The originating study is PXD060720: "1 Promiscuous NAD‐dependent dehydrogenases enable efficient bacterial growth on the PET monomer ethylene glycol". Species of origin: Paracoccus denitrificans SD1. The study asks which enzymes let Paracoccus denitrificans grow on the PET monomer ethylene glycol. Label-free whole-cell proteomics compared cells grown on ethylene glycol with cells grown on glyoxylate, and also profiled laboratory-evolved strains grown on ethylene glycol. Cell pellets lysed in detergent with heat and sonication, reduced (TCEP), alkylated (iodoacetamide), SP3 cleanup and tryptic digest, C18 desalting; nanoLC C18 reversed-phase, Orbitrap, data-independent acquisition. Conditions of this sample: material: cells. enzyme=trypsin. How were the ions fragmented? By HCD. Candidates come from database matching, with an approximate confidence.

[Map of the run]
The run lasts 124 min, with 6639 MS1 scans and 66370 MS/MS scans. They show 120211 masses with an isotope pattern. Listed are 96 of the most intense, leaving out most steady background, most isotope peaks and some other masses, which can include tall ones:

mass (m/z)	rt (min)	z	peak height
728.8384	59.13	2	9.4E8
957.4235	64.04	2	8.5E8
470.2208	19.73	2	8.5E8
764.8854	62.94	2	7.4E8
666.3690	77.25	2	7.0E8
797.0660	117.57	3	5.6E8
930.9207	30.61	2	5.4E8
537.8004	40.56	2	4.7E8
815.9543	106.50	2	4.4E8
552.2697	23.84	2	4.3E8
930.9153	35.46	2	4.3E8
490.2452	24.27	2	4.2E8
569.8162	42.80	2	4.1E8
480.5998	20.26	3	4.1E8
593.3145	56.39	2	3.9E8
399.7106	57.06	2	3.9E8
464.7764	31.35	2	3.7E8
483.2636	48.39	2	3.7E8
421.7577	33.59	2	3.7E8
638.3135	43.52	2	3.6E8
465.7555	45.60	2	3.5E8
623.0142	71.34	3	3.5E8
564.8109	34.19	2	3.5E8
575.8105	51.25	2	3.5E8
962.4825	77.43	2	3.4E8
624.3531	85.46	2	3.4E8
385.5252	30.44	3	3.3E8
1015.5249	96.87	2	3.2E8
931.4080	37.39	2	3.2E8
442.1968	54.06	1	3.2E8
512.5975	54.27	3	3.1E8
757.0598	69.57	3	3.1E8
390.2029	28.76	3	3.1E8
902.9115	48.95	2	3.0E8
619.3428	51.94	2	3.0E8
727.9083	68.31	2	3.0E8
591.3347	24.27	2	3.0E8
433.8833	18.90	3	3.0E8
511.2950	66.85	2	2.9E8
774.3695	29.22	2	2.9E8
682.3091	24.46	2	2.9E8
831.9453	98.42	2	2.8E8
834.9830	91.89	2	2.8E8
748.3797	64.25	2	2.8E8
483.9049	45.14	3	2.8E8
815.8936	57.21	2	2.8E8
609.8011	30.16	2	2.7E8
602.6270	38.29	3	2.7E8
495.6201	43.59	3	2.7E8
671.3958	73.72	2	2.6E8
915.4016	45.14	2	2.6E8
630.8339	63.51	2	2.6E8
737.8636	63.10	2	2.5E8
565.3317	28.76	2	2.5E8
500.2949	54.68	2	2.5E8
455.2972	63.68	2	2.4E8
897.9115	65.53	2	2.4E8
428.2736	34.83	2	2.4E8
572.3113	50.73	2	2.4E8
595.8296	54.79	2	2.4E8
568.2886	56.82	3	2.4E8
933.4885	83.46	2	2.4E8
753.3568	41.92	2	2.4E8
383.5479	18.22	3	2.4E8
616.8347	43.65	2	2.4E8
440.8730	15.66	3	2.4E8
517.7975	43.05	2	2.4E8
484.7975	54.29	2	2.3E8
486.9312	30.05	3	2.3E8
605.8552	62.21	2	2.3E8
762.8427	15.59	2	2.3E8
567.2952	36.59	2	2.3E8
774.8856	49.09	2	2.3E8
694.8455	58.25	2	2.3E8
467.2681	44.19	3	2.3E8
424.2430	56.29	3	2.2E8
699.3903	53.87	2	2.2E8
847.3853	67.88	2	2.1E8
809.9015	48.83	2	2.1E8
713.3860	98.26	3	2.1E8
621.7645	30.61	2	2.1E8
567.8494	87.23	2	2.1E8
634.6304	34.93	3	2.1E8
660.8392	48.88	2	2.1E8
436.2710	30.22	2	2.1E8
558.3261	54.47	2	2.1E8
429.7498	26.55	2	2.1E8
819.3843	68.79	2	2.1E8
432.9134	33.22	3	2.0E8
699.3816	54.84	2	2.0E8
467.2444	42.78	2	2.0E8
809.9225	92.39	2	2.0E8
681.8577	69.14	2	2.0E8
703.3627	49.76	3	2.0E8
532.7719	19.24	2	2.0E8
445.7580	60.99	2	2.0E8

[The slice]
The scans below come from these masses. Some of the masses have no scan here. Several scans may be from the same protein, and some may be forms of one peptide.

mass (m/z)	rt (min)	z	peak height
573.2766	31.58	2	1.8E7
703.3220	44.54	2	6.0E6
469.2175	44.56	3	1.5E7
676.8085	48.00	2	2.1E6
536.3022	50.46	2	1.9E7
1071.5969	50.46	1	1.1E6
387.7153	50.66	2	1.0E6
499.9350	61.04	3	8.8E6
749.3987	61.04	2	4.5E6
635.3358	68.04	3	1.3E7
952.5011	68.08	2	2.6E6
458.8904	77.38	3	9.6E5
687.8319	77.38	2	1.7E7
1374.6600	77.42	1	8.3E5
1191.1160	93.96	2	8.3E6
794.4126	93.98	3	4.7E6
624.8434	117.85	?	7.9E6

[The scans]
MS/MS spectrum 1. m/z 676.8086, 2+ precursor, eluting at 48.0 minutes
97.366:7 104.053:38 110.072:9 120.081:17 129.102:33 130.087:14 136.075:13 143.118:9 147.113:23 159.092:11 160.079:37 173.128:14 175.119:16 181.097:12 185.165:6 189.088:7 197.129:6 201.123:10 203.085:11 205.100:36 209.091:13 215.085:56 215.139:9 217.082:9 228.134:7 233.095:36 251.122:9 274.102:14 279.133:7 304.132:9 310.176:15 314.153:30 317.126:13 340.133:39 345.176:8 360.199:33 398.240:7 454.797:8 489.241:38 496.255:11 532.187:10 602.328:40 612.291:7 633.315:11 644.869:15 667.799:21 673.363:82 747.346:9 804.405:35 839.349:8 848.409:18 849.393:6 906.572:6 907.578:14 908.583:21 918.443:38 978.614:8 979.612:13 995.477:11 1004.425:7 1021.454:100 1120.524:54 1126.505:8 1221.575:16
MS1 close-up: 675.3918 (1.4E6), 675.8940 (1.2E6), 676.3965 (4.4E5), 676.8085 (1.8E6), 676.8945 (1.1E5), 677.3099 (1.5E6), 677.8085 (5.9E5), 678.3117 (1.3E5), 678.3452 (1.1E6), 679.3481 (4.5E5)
Putative IDs: {"MTVCNMAIEGGAR": 0.90}
What each peak is:
| m/z | ion |
|---|---|
| 1021.454 | y10 |
| 673.363 | y7 |
| 215.085 | b2-18 |
| 1120.524 | y11 |
| 602.328 | y6 |
| 104.053 | imm M |
| 918.443 | y9 |
| 489.241 | y5 |
| 233.095 | b2 |
| 205.100 | a2 |
| 804.405 | y8 |
| 360.199 | y4 |
| 314.153 | b3-18 |
| 667.799 | parent-18^2 |
| 175.119 | y1 |
| 1221.575 | y12 |
| 173.128 | int TV-28 |
| 317.126 | int VCN |
| 203.085 | int VC |
| 201.123 | int TV |
| 532.187 | b5-17 |
| 304.132 | int TVC |
| 1004.425 | y10-17 |

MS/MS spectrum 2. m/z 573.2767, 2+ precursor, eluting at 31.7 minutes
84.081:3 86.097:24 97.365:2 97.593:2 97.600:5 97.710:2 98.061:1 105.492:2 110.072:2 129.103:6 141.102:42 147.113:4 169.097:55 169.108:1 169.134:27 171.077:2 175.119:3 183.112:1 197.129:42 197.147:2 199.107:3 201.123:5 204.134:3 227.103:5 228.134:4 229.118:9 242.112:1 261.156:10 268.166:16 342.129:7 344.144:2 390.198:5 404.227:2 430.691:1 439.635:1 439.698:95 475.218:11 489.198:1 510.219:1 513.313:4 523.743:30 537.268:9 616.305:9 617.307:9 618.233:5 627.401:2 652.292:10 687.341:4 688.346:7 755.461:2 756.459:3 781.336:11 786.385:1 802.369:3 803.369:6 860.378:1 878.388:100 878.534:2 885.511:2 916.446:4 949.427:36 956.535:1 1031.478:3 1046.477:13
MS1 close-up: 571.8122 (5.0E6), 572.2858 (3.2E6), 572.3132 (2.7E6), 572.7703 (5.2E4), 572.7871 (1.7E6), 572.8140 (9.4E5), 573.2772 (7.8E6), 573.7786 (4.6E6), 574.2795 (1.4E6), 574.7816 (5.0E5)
Putative IDs: {"VPAPEDFEGGK": 0.99}
What each peak is:
| m/z | ion |
|---|---|
| 878.388 | y8 |
| 439.698 | y8^2 |
| 169.097 | int PA |
| 141.102 | int PA-28 |
| 197.129 | b2 |
| 949.427 | y9 |
| 523.743 | y10^2 |
| 169.134 | a2 |
| 268.166 | b3 |
| 1046.477 | y10 |
| 781.336 | y7 |
| 475.218 | y9^2 |
| 261.156 | y3 |
| 652.292 | y6 |
| 537.268 | y5 |
| 342.129 | int PED |
| 129.103 | y1-18 |
| 227.103 | int PE |
| 390.198 | y4 |
| 147.113 | y1 |
| 199.107 | int PE-28 |
| 84.081 | imm K-17 |
| 204.134 | y2 |
| 860.378 | y8-18 |
| 510.219 | int PAPED |
| 489.198 | int PEDF |
| 430.691 | y8-18^2 |
Likely also present: LDLDAPDTQR, 2+, precursor 572.29. Ions: y1 175.119, b2 229.118, y3 404.227, y5 616.305, y6 687.341, y7 802.369

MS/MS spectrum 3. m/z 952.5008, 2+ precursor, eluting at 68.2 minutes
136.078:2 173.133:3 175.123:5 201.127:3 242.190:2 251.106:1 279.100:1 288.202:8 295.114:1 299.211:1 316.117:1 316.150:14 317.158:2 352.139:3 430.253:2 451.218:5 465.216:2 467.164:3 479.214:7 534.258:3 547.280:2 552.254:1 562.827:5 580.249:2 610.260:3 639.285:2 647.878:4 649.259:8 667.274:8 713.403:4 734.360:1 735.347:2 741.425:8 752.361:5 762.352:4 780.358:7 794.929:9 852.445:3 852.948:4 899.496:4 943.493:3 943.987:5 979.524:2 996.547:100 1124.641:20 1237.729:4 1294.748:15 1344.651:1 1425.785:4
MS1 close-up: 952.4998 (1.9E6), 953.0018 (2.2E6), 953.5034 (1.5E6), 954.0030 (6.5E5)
Putative IDs: {"SLDYMGLKPGTPLNEIR": 0.99}
What each peak is:
| m/z | ion |
|---|---|
| 996.547 | y9 |
| 1124.641 | y10 |
| 1294.748 | y12 |
| 316.150 | b3 |
| 794.929 | y14^2 |
| 649.259 | b6-18 |
| 741.425 | y6 |
| 288.202 | y2 |
| 667.274 | b6 |
| 780.358 | b7 |
| 479.214 | b4 |
| 943.987 | parent-17^2 |
| 451.218 | a4 |
| 562.827 | y10^2 |
| 752.361 | a7 |
| 647.878 | y12^2 |
| 852.948 | y15^2 13C |
| 762.352 | b7-18 |
| 1237.729 | y11 |
| 1425.785 | y13 |
| 713.403 | y13^2 |
| 899.496 | y8 |
| 610.260 | b5 |
| 852.445 | y15^2 |
| 943.493 | parent-18^2 |
| 979.524 | y9-17 |
| 639.285 | a6 |
| 136.078 | imm Y |
| 465.216 | int YMGL |
| 279.100 | int DY |

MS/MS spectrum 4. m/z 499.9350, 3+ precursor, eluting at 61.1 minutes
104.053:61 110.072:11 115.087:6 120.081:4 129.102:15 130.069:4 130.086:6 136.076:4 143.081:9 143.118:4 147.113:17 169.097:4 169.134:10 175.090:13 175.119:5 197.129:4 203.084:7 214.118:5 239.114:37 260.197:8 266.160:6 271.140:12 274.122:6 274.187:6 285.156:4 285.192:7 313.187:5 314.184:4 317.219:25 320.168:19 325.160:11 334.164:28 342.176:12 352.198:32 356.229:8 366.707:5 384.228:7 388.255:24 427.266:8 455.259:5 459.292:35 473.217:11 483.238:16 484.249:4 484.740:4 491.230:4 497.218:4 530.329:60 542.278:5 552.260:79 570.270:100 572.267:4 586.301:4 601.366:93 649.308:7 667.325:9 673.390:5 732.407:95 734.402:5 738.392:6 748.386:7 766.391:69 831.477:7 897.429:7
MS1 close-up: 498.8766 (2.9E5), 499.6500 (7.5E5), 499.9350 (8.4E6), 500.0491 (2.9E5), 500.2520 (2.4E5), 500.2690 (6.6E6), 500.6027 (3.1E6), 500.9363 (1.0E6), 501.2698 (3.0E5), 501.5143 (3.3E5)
Putative IDs: {"THLMSPVMAAAAGIK": 0.99}
What each peak is:
| m/z | ion |
|---|---|
| 570.270 | b5 |
| 732.407 | y8 |
| 601.366 | y7 |
| 552.260 | b5-18 |
| 766.391 | b7 |
| 104.053 | imm M |
| 530.329 | y6 |
| 239.114 | b2 |
| 459.292 | y5 |
| 352.198 | b3 |
| 334.164 | b6^2 |
| 317.219 | y3 |
| 388.255 | y4 |
| 147.113 | y1 |
| 483.238 | b4 |
| 129.102 | y1-18 |
| 175.090 | int MA-28 |
| 271.140 | int AAAG |
| 110.072 | imm H |
| 325.160 | b6-18^2 |
| 169.134 | int PV-28 |
| 667.325 | b6 |
| 143.081 | int AA |
| 260.197 | y2 |
| 203.084 | int MA |
| 831.477 | y9 |
| 649.308 | b6-18 |
| 897.429 | b8 |
| 748.386 | b7-18 |
| 738.392 | a7 |
| 130.086 | y1-17 |
| 274.122 | int MAA |
| 115.087 | int AA-28 |
| 214.118 | int AAA |
| 542.278 | a5 |
| 313.187 | int AAGI |
| 366.707 | y8^2 |
| 285.156 | int AAAA |
| 197.129 | int PV |
| 484.740 | b9^2 |

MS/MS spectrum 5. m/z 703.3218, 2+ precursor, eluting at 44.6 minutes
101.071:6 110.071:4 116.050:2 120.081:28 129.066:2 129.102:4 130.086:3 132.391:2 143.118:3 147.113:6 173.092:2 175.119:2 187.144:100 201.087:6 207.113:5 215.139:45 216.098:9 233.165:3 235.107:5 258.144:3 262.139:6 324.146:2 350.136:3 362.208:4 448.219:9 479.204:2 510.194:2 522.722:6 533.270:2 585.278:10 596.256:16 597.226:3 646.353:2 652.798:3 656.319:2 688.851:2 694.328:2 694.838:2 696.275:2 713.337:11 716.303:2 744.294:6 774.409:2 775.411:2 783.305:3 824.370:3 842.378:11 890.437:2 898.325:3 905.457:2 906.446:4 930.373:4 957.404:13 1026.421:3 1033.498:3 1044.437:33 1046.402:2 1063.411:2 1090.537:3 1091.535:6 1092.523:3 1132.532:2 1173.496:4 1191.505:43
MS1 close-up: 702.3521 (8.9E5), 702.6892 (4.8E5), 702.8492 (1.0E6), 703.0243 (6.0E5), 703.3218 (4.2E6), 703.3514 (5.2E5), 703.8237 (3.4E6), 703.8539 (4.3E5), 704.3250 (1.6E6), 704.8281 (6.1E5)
Putative IDs: {"TLFSDEGAHWDK": 0.99}
What each peak is:
| m/z | ion |
|---|---|
| 187.144 | a2 |
| 215.139 | b2 |
| 1191.505 | y10 |
| 1044.437 | y9 |
| 120.081 | imm F |
| 596.256 | y10^2 |
| 957.404 | y8 |
| 842.378 | y7 |
| 713.337 | y6 |
| 585.278 | y4 |
| 448.219 | y3 |
| 522.722 | y9^2 |
| 101.071 | int GA-28 |
| 147.113 | y1 |
| 262.139 | y2 |
| 235.107 | int FS |
| 207.113 | int FS-28 |
| 129.102 | y1-18 |
| 1173.496 | y10-18 |
| 110.071 | imm H |
| 362.208 | b3 |
| 130.086 | y1-17 |
| 652.798 | y11^2 |
| 1026.421 | y9-18 |
| 350.136 | int FSD |
| 824.370 | y7-18 |
| 129.066 | int GA |
| 656.319 | y5 |
| 479.204 | y8^2 |
| 324.146 | int HW |

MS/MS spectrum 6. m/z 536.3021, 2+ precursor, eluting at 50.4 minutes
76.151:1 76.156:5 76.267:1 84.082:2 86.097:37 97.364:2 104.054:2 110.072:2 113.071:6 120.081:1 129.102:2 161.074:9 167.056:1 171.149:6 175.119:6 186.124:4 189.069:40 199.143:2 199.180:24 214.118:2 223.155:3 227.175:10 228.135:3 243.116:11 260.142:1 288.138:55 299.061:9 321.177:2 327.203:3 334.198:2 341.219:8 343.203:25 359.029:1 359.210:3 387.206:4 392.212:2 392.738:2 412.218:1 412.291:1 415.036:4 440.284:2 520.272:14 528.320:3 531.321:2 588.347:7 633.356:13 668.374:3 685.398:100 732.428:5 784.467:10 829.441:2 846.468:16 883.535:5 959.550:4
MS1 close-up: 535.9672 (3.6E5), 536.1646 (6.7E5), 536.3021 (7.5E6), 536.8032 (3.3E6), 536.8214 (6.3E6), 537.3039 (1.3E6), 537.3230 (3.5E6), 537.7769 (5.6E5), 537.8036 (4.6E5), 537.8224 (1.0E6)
Putative IDs: {"GMVVPGSGLVR": 0.99}
What each peak is:
| m/z | ion |
|---|---|
| 685.398 | y7 |
| 288.138 | b3 |
| 189.069 | b2 |
| 86.097 | imm L/I |
| 343.203 | y7^2 |
| 784.467 | y8 |
| 161.074 | a2 |
| 588.347 | y6 |
| 171.149 | int VV-28 |
| 175.119 | y1 |
| 883.535 | y9 |
| 387.206 | b4 |
| 359.210 | a4 |
| 668.374 | y7-17 |
| 531.321 | y5 |
| 392.738 | y8^2 |
| 334.198 | y7-18^2 |
| 199.143 | int VV |
| 104.054 | imm M |
| 260.142 | a3 |
| 412.218 | int PGSGL |
Likely also present: ILNVLGAASSK, 2+, precursor 536.82. Ions: b2 227.175, y3 321.177, b3 341.219, y4 392.212, b4 440.284, y6 520.272, y7 633.356, y8 732.428, y9 846.468, y10 959.550

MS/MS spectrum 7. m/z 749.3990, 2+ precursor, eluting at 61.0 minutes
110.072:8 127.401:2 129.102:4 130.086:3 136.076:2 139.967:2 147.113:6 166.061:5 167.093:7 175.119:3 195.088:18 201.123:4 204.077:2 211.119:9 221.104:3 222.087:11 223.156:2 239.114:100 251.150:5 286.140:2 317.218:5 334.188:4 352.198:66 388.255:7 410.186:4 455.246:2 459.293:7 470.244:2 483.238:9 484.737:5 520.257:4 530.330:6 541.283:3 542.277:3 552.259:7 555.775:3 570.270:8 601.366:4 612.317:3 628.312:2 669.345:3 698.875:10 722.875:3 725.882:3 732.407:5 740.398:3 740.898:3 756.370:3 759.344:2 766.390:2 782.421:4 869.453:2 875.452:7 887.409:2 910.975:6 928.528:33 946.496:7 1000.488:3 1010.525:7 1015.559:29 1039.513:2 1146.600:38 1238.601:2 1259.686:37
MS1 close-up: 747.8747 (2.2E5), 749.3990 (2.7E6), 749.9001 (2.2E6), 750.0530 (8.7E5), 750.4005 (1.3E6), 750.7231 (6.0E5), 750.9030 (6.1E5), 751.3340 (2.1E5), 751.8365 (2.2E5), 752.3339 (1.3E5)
Same neutral mass as scan 4, at another charge and at about the same time. The peaks in common include that scan's b9^2, y1, y3, y4, y5, y6, y7 and y8.
Putative IDs: {"THLMSPVMAAAAGIK": 0.99}
What each peak is:
| m/z | ion |
|---|---|
| 239.114 | b2 |
| 352.198 | b3 |
| 1146.600 | y12 |
| 1259.686 | y13 |
| 928.528 | y10 |
| 1015.559 | y11 |
| 698.875 | y14^2 |
| 483.238 | b4 |
| 211.119 | a2 |
| 110.072 | imm H |
| 570.270 | b5 |
| 388.255 | y4 |
| 552.259 | b5-18 |
| 459.293 | y5 |
| 147.113 | y1 |
| 530.330 | y6 |
| 251.150 | int HL |
| 317.218 | y3 |
| 732.407 | y8 |
| 484.737 | b9^2 |
| 520.257 | b10^2 |
| 334.188 | b3-18 |
| 601.366 | y7 |
| 129.102 | y1-18 |
| 221.104 | b2-18 |
| 541.283 | int PVMAAA |
| 740.898 | parent-18^2 13C |
| 555.775 | b11^2 |
| 130.086 | y1-17 |
| 542.277 | a5 |
| 740.398 | parent-18^2 |
| 470.244 | int PVMAA |
| 1039.513 | b10 |
| 766.390 | b7 |
| 1238.601 | b13 |
| 455.246 | a4 |
| 223.156 | int HL-28 |

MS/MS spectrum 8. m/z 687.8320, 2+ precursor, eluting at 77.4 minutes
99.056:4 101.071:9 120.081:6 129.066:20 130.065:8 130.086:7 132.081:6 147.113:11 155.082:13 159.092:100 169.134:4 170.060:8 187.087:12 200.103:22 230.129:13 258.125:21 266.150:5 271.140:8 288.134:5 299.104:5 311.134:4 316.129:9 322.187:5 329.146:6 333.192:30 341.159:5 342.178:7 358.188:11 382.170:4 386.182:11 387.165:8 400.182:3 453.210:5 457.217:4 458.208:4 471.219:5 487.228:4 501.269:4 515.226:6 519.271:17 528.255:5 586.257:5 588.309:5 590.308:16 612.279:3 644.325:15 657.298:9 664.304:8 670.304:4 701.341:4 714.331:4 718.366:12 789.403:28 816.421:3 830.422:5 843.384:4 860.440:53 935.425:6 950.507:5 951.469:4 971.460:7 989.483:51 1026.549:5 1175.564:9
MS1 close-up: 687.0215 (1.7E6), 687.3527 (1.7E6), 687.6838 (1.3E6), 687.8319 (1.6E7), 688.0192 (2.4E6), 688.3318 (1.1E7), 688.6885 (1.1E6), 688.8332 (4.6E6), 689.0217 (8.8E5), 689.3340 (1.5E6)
Putative IDs: {"GAAWEAAQAWWK": 0.99}
What each peak is:
| m/z | ion |
|---|---|
| 159.092 | imm W |
| 860.440 | y7 |
| 989.483 | y8 |
| 333.192 | y2 |
| 789.403 | y6 |
| 200.103 | b3 |
| 258.125 | int AW |
| 129.066 | b2 |
| 519.271 | y3 |
| 590.308 | y4 |
| 230.129 | int AW-28 |
| 718.366 | y5 |
| 358.188 | a4 |
| 386.182 | b4 |
| 147.113 | y1 |
| 316.129 | int WE |
| 1175.564 | y9 |
| 101.071 | a2 |
| 657.298 | b7 |
| 387.165 | int AWE |
| 271.140 | int AAQ |
| 342.178 | int AAQA |
| 130.086 | y1-17 |
| 515.226 | b5 |
| 586.257 | b6 |
| 288.134 | int WE-28 |
| 457.217 | int AQAW |
| 701.341 | y5-17 |
| 487.228 | a5 |
| 400.182 | int EAAQ |
Likely also present: KDPNFGFEVPVSVPGVEDK, 3+, precursor 687.35. Ions: y6 644.325, y8 830.422, b8 935.425, y10 1026.549

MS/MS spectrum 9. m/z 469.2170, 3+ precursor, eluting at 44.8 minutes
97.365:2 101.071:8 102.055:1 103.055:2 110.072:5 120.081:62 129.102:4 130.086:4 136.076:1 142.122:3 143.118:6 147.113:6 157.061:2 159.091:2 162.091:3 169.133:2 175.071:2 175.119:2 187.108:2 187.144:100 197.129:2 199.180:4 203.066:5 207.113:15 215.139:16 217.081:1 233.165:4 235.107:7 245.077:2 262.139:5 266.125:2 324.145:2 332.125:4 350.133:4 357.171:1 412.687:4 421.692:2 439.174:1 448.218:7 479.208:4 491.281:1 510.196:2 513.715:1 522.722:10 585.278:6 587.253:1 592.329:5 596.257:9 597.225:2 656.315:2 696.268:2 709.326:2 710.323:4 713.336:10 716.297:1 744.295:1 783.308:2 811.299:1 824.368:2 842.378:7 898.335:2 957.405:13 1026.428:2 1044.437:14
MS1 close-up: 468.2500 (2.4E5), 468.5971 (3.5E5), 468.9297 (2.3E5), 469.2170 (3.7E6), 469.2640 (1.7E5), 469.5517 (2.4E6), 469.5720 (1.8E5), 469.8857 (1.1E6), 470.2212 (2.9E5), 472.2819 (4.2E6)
Same neutral mass as scan 5, in a different charge state and at about the same time. Shared peaks include scan 5's y5, y6, y7, y8, y8^2, y9, y9^2 and y10^2.
Putative IDs: {"TLFSDEGAHWDK": 0.99}
What each peak is:
| m/z | ion |
|---|---|
| 187.144 | a2 |
| 120.081 | imm F |
| 215.139 | b2 |
| 207.113 | int FS-28 |
| 1044.437 | y9 |
| 957.405 | y8 |
| 713.336 | y6 |
| 522.722 | y9^2 |
| 596.257 | y10^2 |
| 448.218 | y3 |
| 842.378 | y7 |
| 235.107 | int FS |
| 585.278 | y4 |
| 147.113 | y1 |
| 262.139 | y2 |
| 110.072 | imm H |
| 203.066 | int SD |
| 129.102 | y1-18 |
| 479.208 | y8^2 |
| 130.086 | y1-17 |
| 412.687 | y7-18^2 |
| 350.133 | int FSD |
| 332.125 | int FSD-18 |
| 824.368 | y7-18 |
| 656.315 | y5 |
| 175.071 | int SD-28 |
| 159.091 | imm W |
| 266.125 | int GAH |
| 421.692 | y7^2 |
| 324.145 | int HW |
| 197.129 | b2-18 |
| 1026.428 | y9-18 |
| 245.077 | int DE |
| 587.253 | y10-18^2 |
| 439.174 | int HWD |
| 102.055 | imm E |
| 217.081 | int DE-28 |
| 357.171 | y6^2 |
| 513.715 | y9-18^2 |

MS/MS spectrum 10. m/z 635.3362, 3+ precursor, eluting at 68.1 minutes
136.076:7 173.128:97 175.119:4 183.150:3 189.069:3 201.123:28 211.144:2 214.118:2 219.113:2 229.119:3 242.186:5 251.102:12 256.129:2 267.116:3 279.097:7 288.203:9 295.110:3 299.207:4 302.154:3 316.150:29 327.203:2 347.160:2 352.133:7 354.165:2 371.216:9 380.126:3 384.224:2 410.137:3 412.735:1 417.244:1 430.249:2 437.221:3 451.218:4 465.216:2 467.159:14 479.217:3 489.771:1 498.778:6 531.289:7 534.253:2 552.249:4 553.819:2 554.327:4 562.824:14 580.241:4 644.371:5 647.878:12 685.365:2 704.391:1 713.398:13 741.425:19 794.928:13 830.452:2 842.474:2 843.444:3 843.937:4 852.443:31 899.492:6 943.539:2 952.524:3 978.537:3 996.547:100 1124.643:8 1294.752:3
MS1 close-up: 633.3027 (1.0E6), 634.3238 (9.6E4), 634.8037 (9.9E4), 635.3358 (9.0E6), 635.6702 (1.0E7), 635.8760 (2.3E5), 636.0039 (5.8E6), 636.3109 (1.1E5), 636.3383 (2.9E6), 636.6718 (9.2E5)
The same neutral mass as scan 3, in a different charge state and at about the same time. Shared peaks include that scan's y9, y10, y10^2, y12, y12^2, y13^2, y14^2 and y15^2.
Putative IDs: {"SLDYMGLKPGTPLNEIR": 0.99}
What each peak is:
| m/z | ion |
|---|---|
| 996.547 | y9 |
| 173.128 | a2 |
| 852.443 | y15^2 |
| 316.150 | b3 |
| 201.123 | b2 |
| 741.425 | y6 |
| 562.824 | y10^2 |
| 467.159 | int DYMG |
| 713.398 | y13^2 |
| 794.928 | y14^2 |
| 251.102 | int DY-28 |
| 647.878 | y12^2 |
| 371.216 | y6^2 |
| 288.203 | y2 |
| 1124.643 | y10 |
| 531.289 | y4 |
| 352.133 | int YMG |
| 136.076 | imm Y |
| 279.097 | int DY |
| 899.492 | y8 |
| 498.778 | y9^2 |
| 644.371 | y5 |
| 242.186 | int LK |
| 843.937 | y15-17^2 |
| 175.119 | y1 |
| 451.218 | a4 |
| 299.207 | int GLK |
| 1294.752 | y12 |
| 479.217 | b4 |
| 410.137 | int DYM |
| 978.537 | y9-18 |
| 843.444 | y15-18^2 |
| 267.116 | int YM-28 |
| 295.110 | int YM |
| 302.154 | int MGL |
| 229.119 | int LD |
| 189.069 | int MG |
| 183.150 | int PL-28 |
| 384.224 | int KPGT |
| 842.474 | y7 |
| 211.144 | int PL |
| 465.216 | int YMGL |
| 256.129 | int PGT |
| 553.819 | y10-18^2 |
| 430.249 | int MGLK |
| 417.244 | y3 |
| 704.391 | y13-18^2 |
| 489.771 | y9-18^2 |
| 412.735 | y7-18^2 |

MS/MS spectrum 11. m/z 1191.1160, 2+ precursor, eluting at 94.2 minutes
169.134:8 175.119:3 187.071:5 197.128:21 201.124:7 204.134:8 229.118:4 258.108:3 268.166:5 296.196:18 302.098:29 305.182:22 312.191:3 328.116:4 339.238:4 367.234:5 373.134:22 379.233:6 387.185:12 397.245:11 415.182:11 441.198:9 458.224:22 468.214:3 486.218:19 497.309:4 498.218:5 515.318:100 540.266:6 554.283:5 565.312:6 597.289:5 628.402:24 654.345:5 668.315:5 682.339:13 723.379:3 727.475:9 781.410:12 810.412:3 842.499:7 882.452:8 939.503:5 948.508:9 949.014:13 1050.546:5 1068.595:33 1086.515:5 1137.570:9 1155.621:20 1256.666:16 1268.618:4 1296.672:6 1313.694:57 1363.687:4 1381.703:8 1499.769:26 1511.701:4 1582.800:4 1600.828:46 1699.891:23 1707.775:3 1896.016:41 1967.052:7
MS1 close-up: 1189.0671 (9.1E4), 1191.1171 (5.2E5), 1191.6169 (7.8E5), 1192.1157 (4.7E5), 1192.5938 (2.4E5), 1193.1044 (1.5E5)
Putative IDs: {"GEDIAPVVTWGTSPEDVLPITGK": 0.99}
What each peak is:
| m/z | ion |
|---|---|
| 515.318 | y5 |
| 1313.694 | y13 |
| 1600.828 | y15 |
| 1896.016 | y18 |
| 1068.595 | y10 |
| 302.098 | b3 |
| 1499.769 | y14 |
| 628.402 | y6 |
| 1699.891 | y16 |
| 305.182 | y3 |
| 458.224 | a5 |
| 197.128 | int PV |
| 1155.621 | y11 |
| 486.218 | b5 |
| 296.196 | int PVV |
| 1256.666 | y12 |
| 682.339 | b7 |
| 949.014 | y18^2 13C |
| 387.185 | a4 |
| 781.410 | b8 |
| 397.245 | int PVVT |
| 415.182 | b4 |
| 727.475 | y7 |
| 948.508 | y18^2 |
| 441.198 | int PEDV |
| 169.134 | int PV-28 |
| 204.134 | y2 |
| 882.452 | b9 |
| 201.124 | int VT |
| 1967.052 | y19 |
| 842.499 | y8 |
| 1296.672 | y13-17 |
| 268.166 | int APV |
| 654.345 | a7 |
| 554.283 | int PEDVL |
| 367.234 | int APVV |
| 939.503 | y18-18^2 |
| 187.071 | b2 |
| 1582.800 | y15-18 |
| 229.118 | int DI |
| 497.309 | y5-18 |
| 468.214 | b5-18 |
| 312.191 | int PIT |

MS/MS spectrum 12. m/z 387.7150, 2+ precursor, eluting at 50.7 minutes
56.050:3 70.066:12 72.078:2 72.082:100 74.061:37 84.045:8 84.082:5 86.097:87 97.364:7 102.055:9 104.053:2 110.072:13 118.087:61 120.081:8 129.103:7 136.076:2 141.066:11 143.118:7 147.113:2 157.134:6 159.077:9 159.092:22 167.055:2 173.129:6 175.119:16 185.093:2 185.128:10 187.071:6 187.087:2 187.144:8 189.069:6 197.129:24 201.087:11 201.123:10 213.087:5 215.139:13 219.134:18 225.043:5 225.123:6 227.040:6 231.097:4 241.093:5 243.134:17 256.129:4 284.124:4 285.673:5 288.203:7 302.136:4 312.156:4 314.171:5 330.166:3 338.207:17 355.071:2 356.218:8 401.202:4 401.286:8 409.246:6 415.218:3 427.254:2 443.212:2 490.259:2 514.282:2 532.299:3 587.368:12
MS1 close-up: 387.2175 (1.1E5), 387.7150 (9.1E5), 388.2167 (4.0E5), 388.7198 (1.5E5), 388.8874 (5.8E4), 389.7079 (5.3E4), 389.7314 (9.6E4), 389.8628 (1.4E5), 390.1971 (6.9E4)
Putative IDs: {"ELLAETV": 0.80}
What each peak is:
| m/z | ion |
|---|---|
| 72.082 | imm V |
| 86.097 | imm L/I |
| 118.087 | y1 |
| 74.061 | imm T |
| 219.134 | y2 |
| 243.134 | b2 |
| 338.207 | b3-18 |
| 215.139 | a2 |
| 201.087 | int AE |
| 185.128 | int LA |
| 201.123 | y2-18 |
| 102.055 | a1 |
| 84.045 | imm E-18 |
| 356.218 | b3 |
| 409.246 | b4-18 |
| 157.134 | int LA-28 |
| 225.123 | b2-18 |
| 213.087 | int ET-18 |
| 314.171 | int LAE |
| 302.136 | int AET |
| 284.124 | int AET-18 |
| 401.202 | y4-18 |
| 231.097 | int ET |
| 532.299 | y5 |
| 330.166 | y3-18 |
| 415.218 | int LAET |
| 427.254 | b4 |
| 514.282 | y5-18 |

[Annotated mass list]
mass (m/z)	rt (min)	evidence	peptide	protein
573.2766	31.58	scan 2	VPAPEDFEGGK	leuC
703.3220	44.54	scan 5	TLFSDEGAHWDK	leuC
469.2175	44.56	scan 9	TLFSDEGAHWDK	leuC
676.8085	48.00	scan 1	MTVCNMAIEGGAR	leuC
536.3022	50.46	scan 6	GMVVPGSGLVR	leuC
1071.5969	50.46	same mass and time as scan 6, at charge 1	GMVVPGSGLVR	leuC
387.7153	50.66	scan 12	ELLAETV (uncertain)	leuC, if the peptide is right
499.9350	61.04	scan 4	THLMSPVMAAAAGIK	leuC
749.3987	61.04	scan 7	THLMSPVMAAAAGIK	leuC
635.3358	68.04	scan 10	SLDYMGLKPGTPLNEIR	leuC
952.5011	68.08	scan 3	SLDYMGLKPGTPLNEIR	leuC
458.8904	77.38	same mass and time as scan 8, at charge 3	GAAWEAAQAWWK	leuC
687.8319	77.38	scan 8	GAAWEAAQAWWK	leuC
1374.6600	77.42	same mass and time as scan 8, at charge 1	GAAWEAAQAWWK	leuC
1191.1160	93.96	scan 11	GEDIAPVVTWGTSPEDVLPITGK	leuC
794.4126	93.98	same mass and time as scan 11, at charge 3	GEDIAPVVTWGTSPEDVLPITGK	leuC
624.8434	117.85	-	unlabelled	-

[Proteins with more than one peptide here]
- Scans 1, 2, 3, 4, 5, 6, 7, 8, 9, 10 and 11: 8 peptides of 3-isopropylmalate dehydratase large subunit (leuC, A1B513). These scans cover residues 226-238, 261-284, 290-323, 330-346, 381-391 and 450-464 of its 478 residues. Scan 12 may belong here too.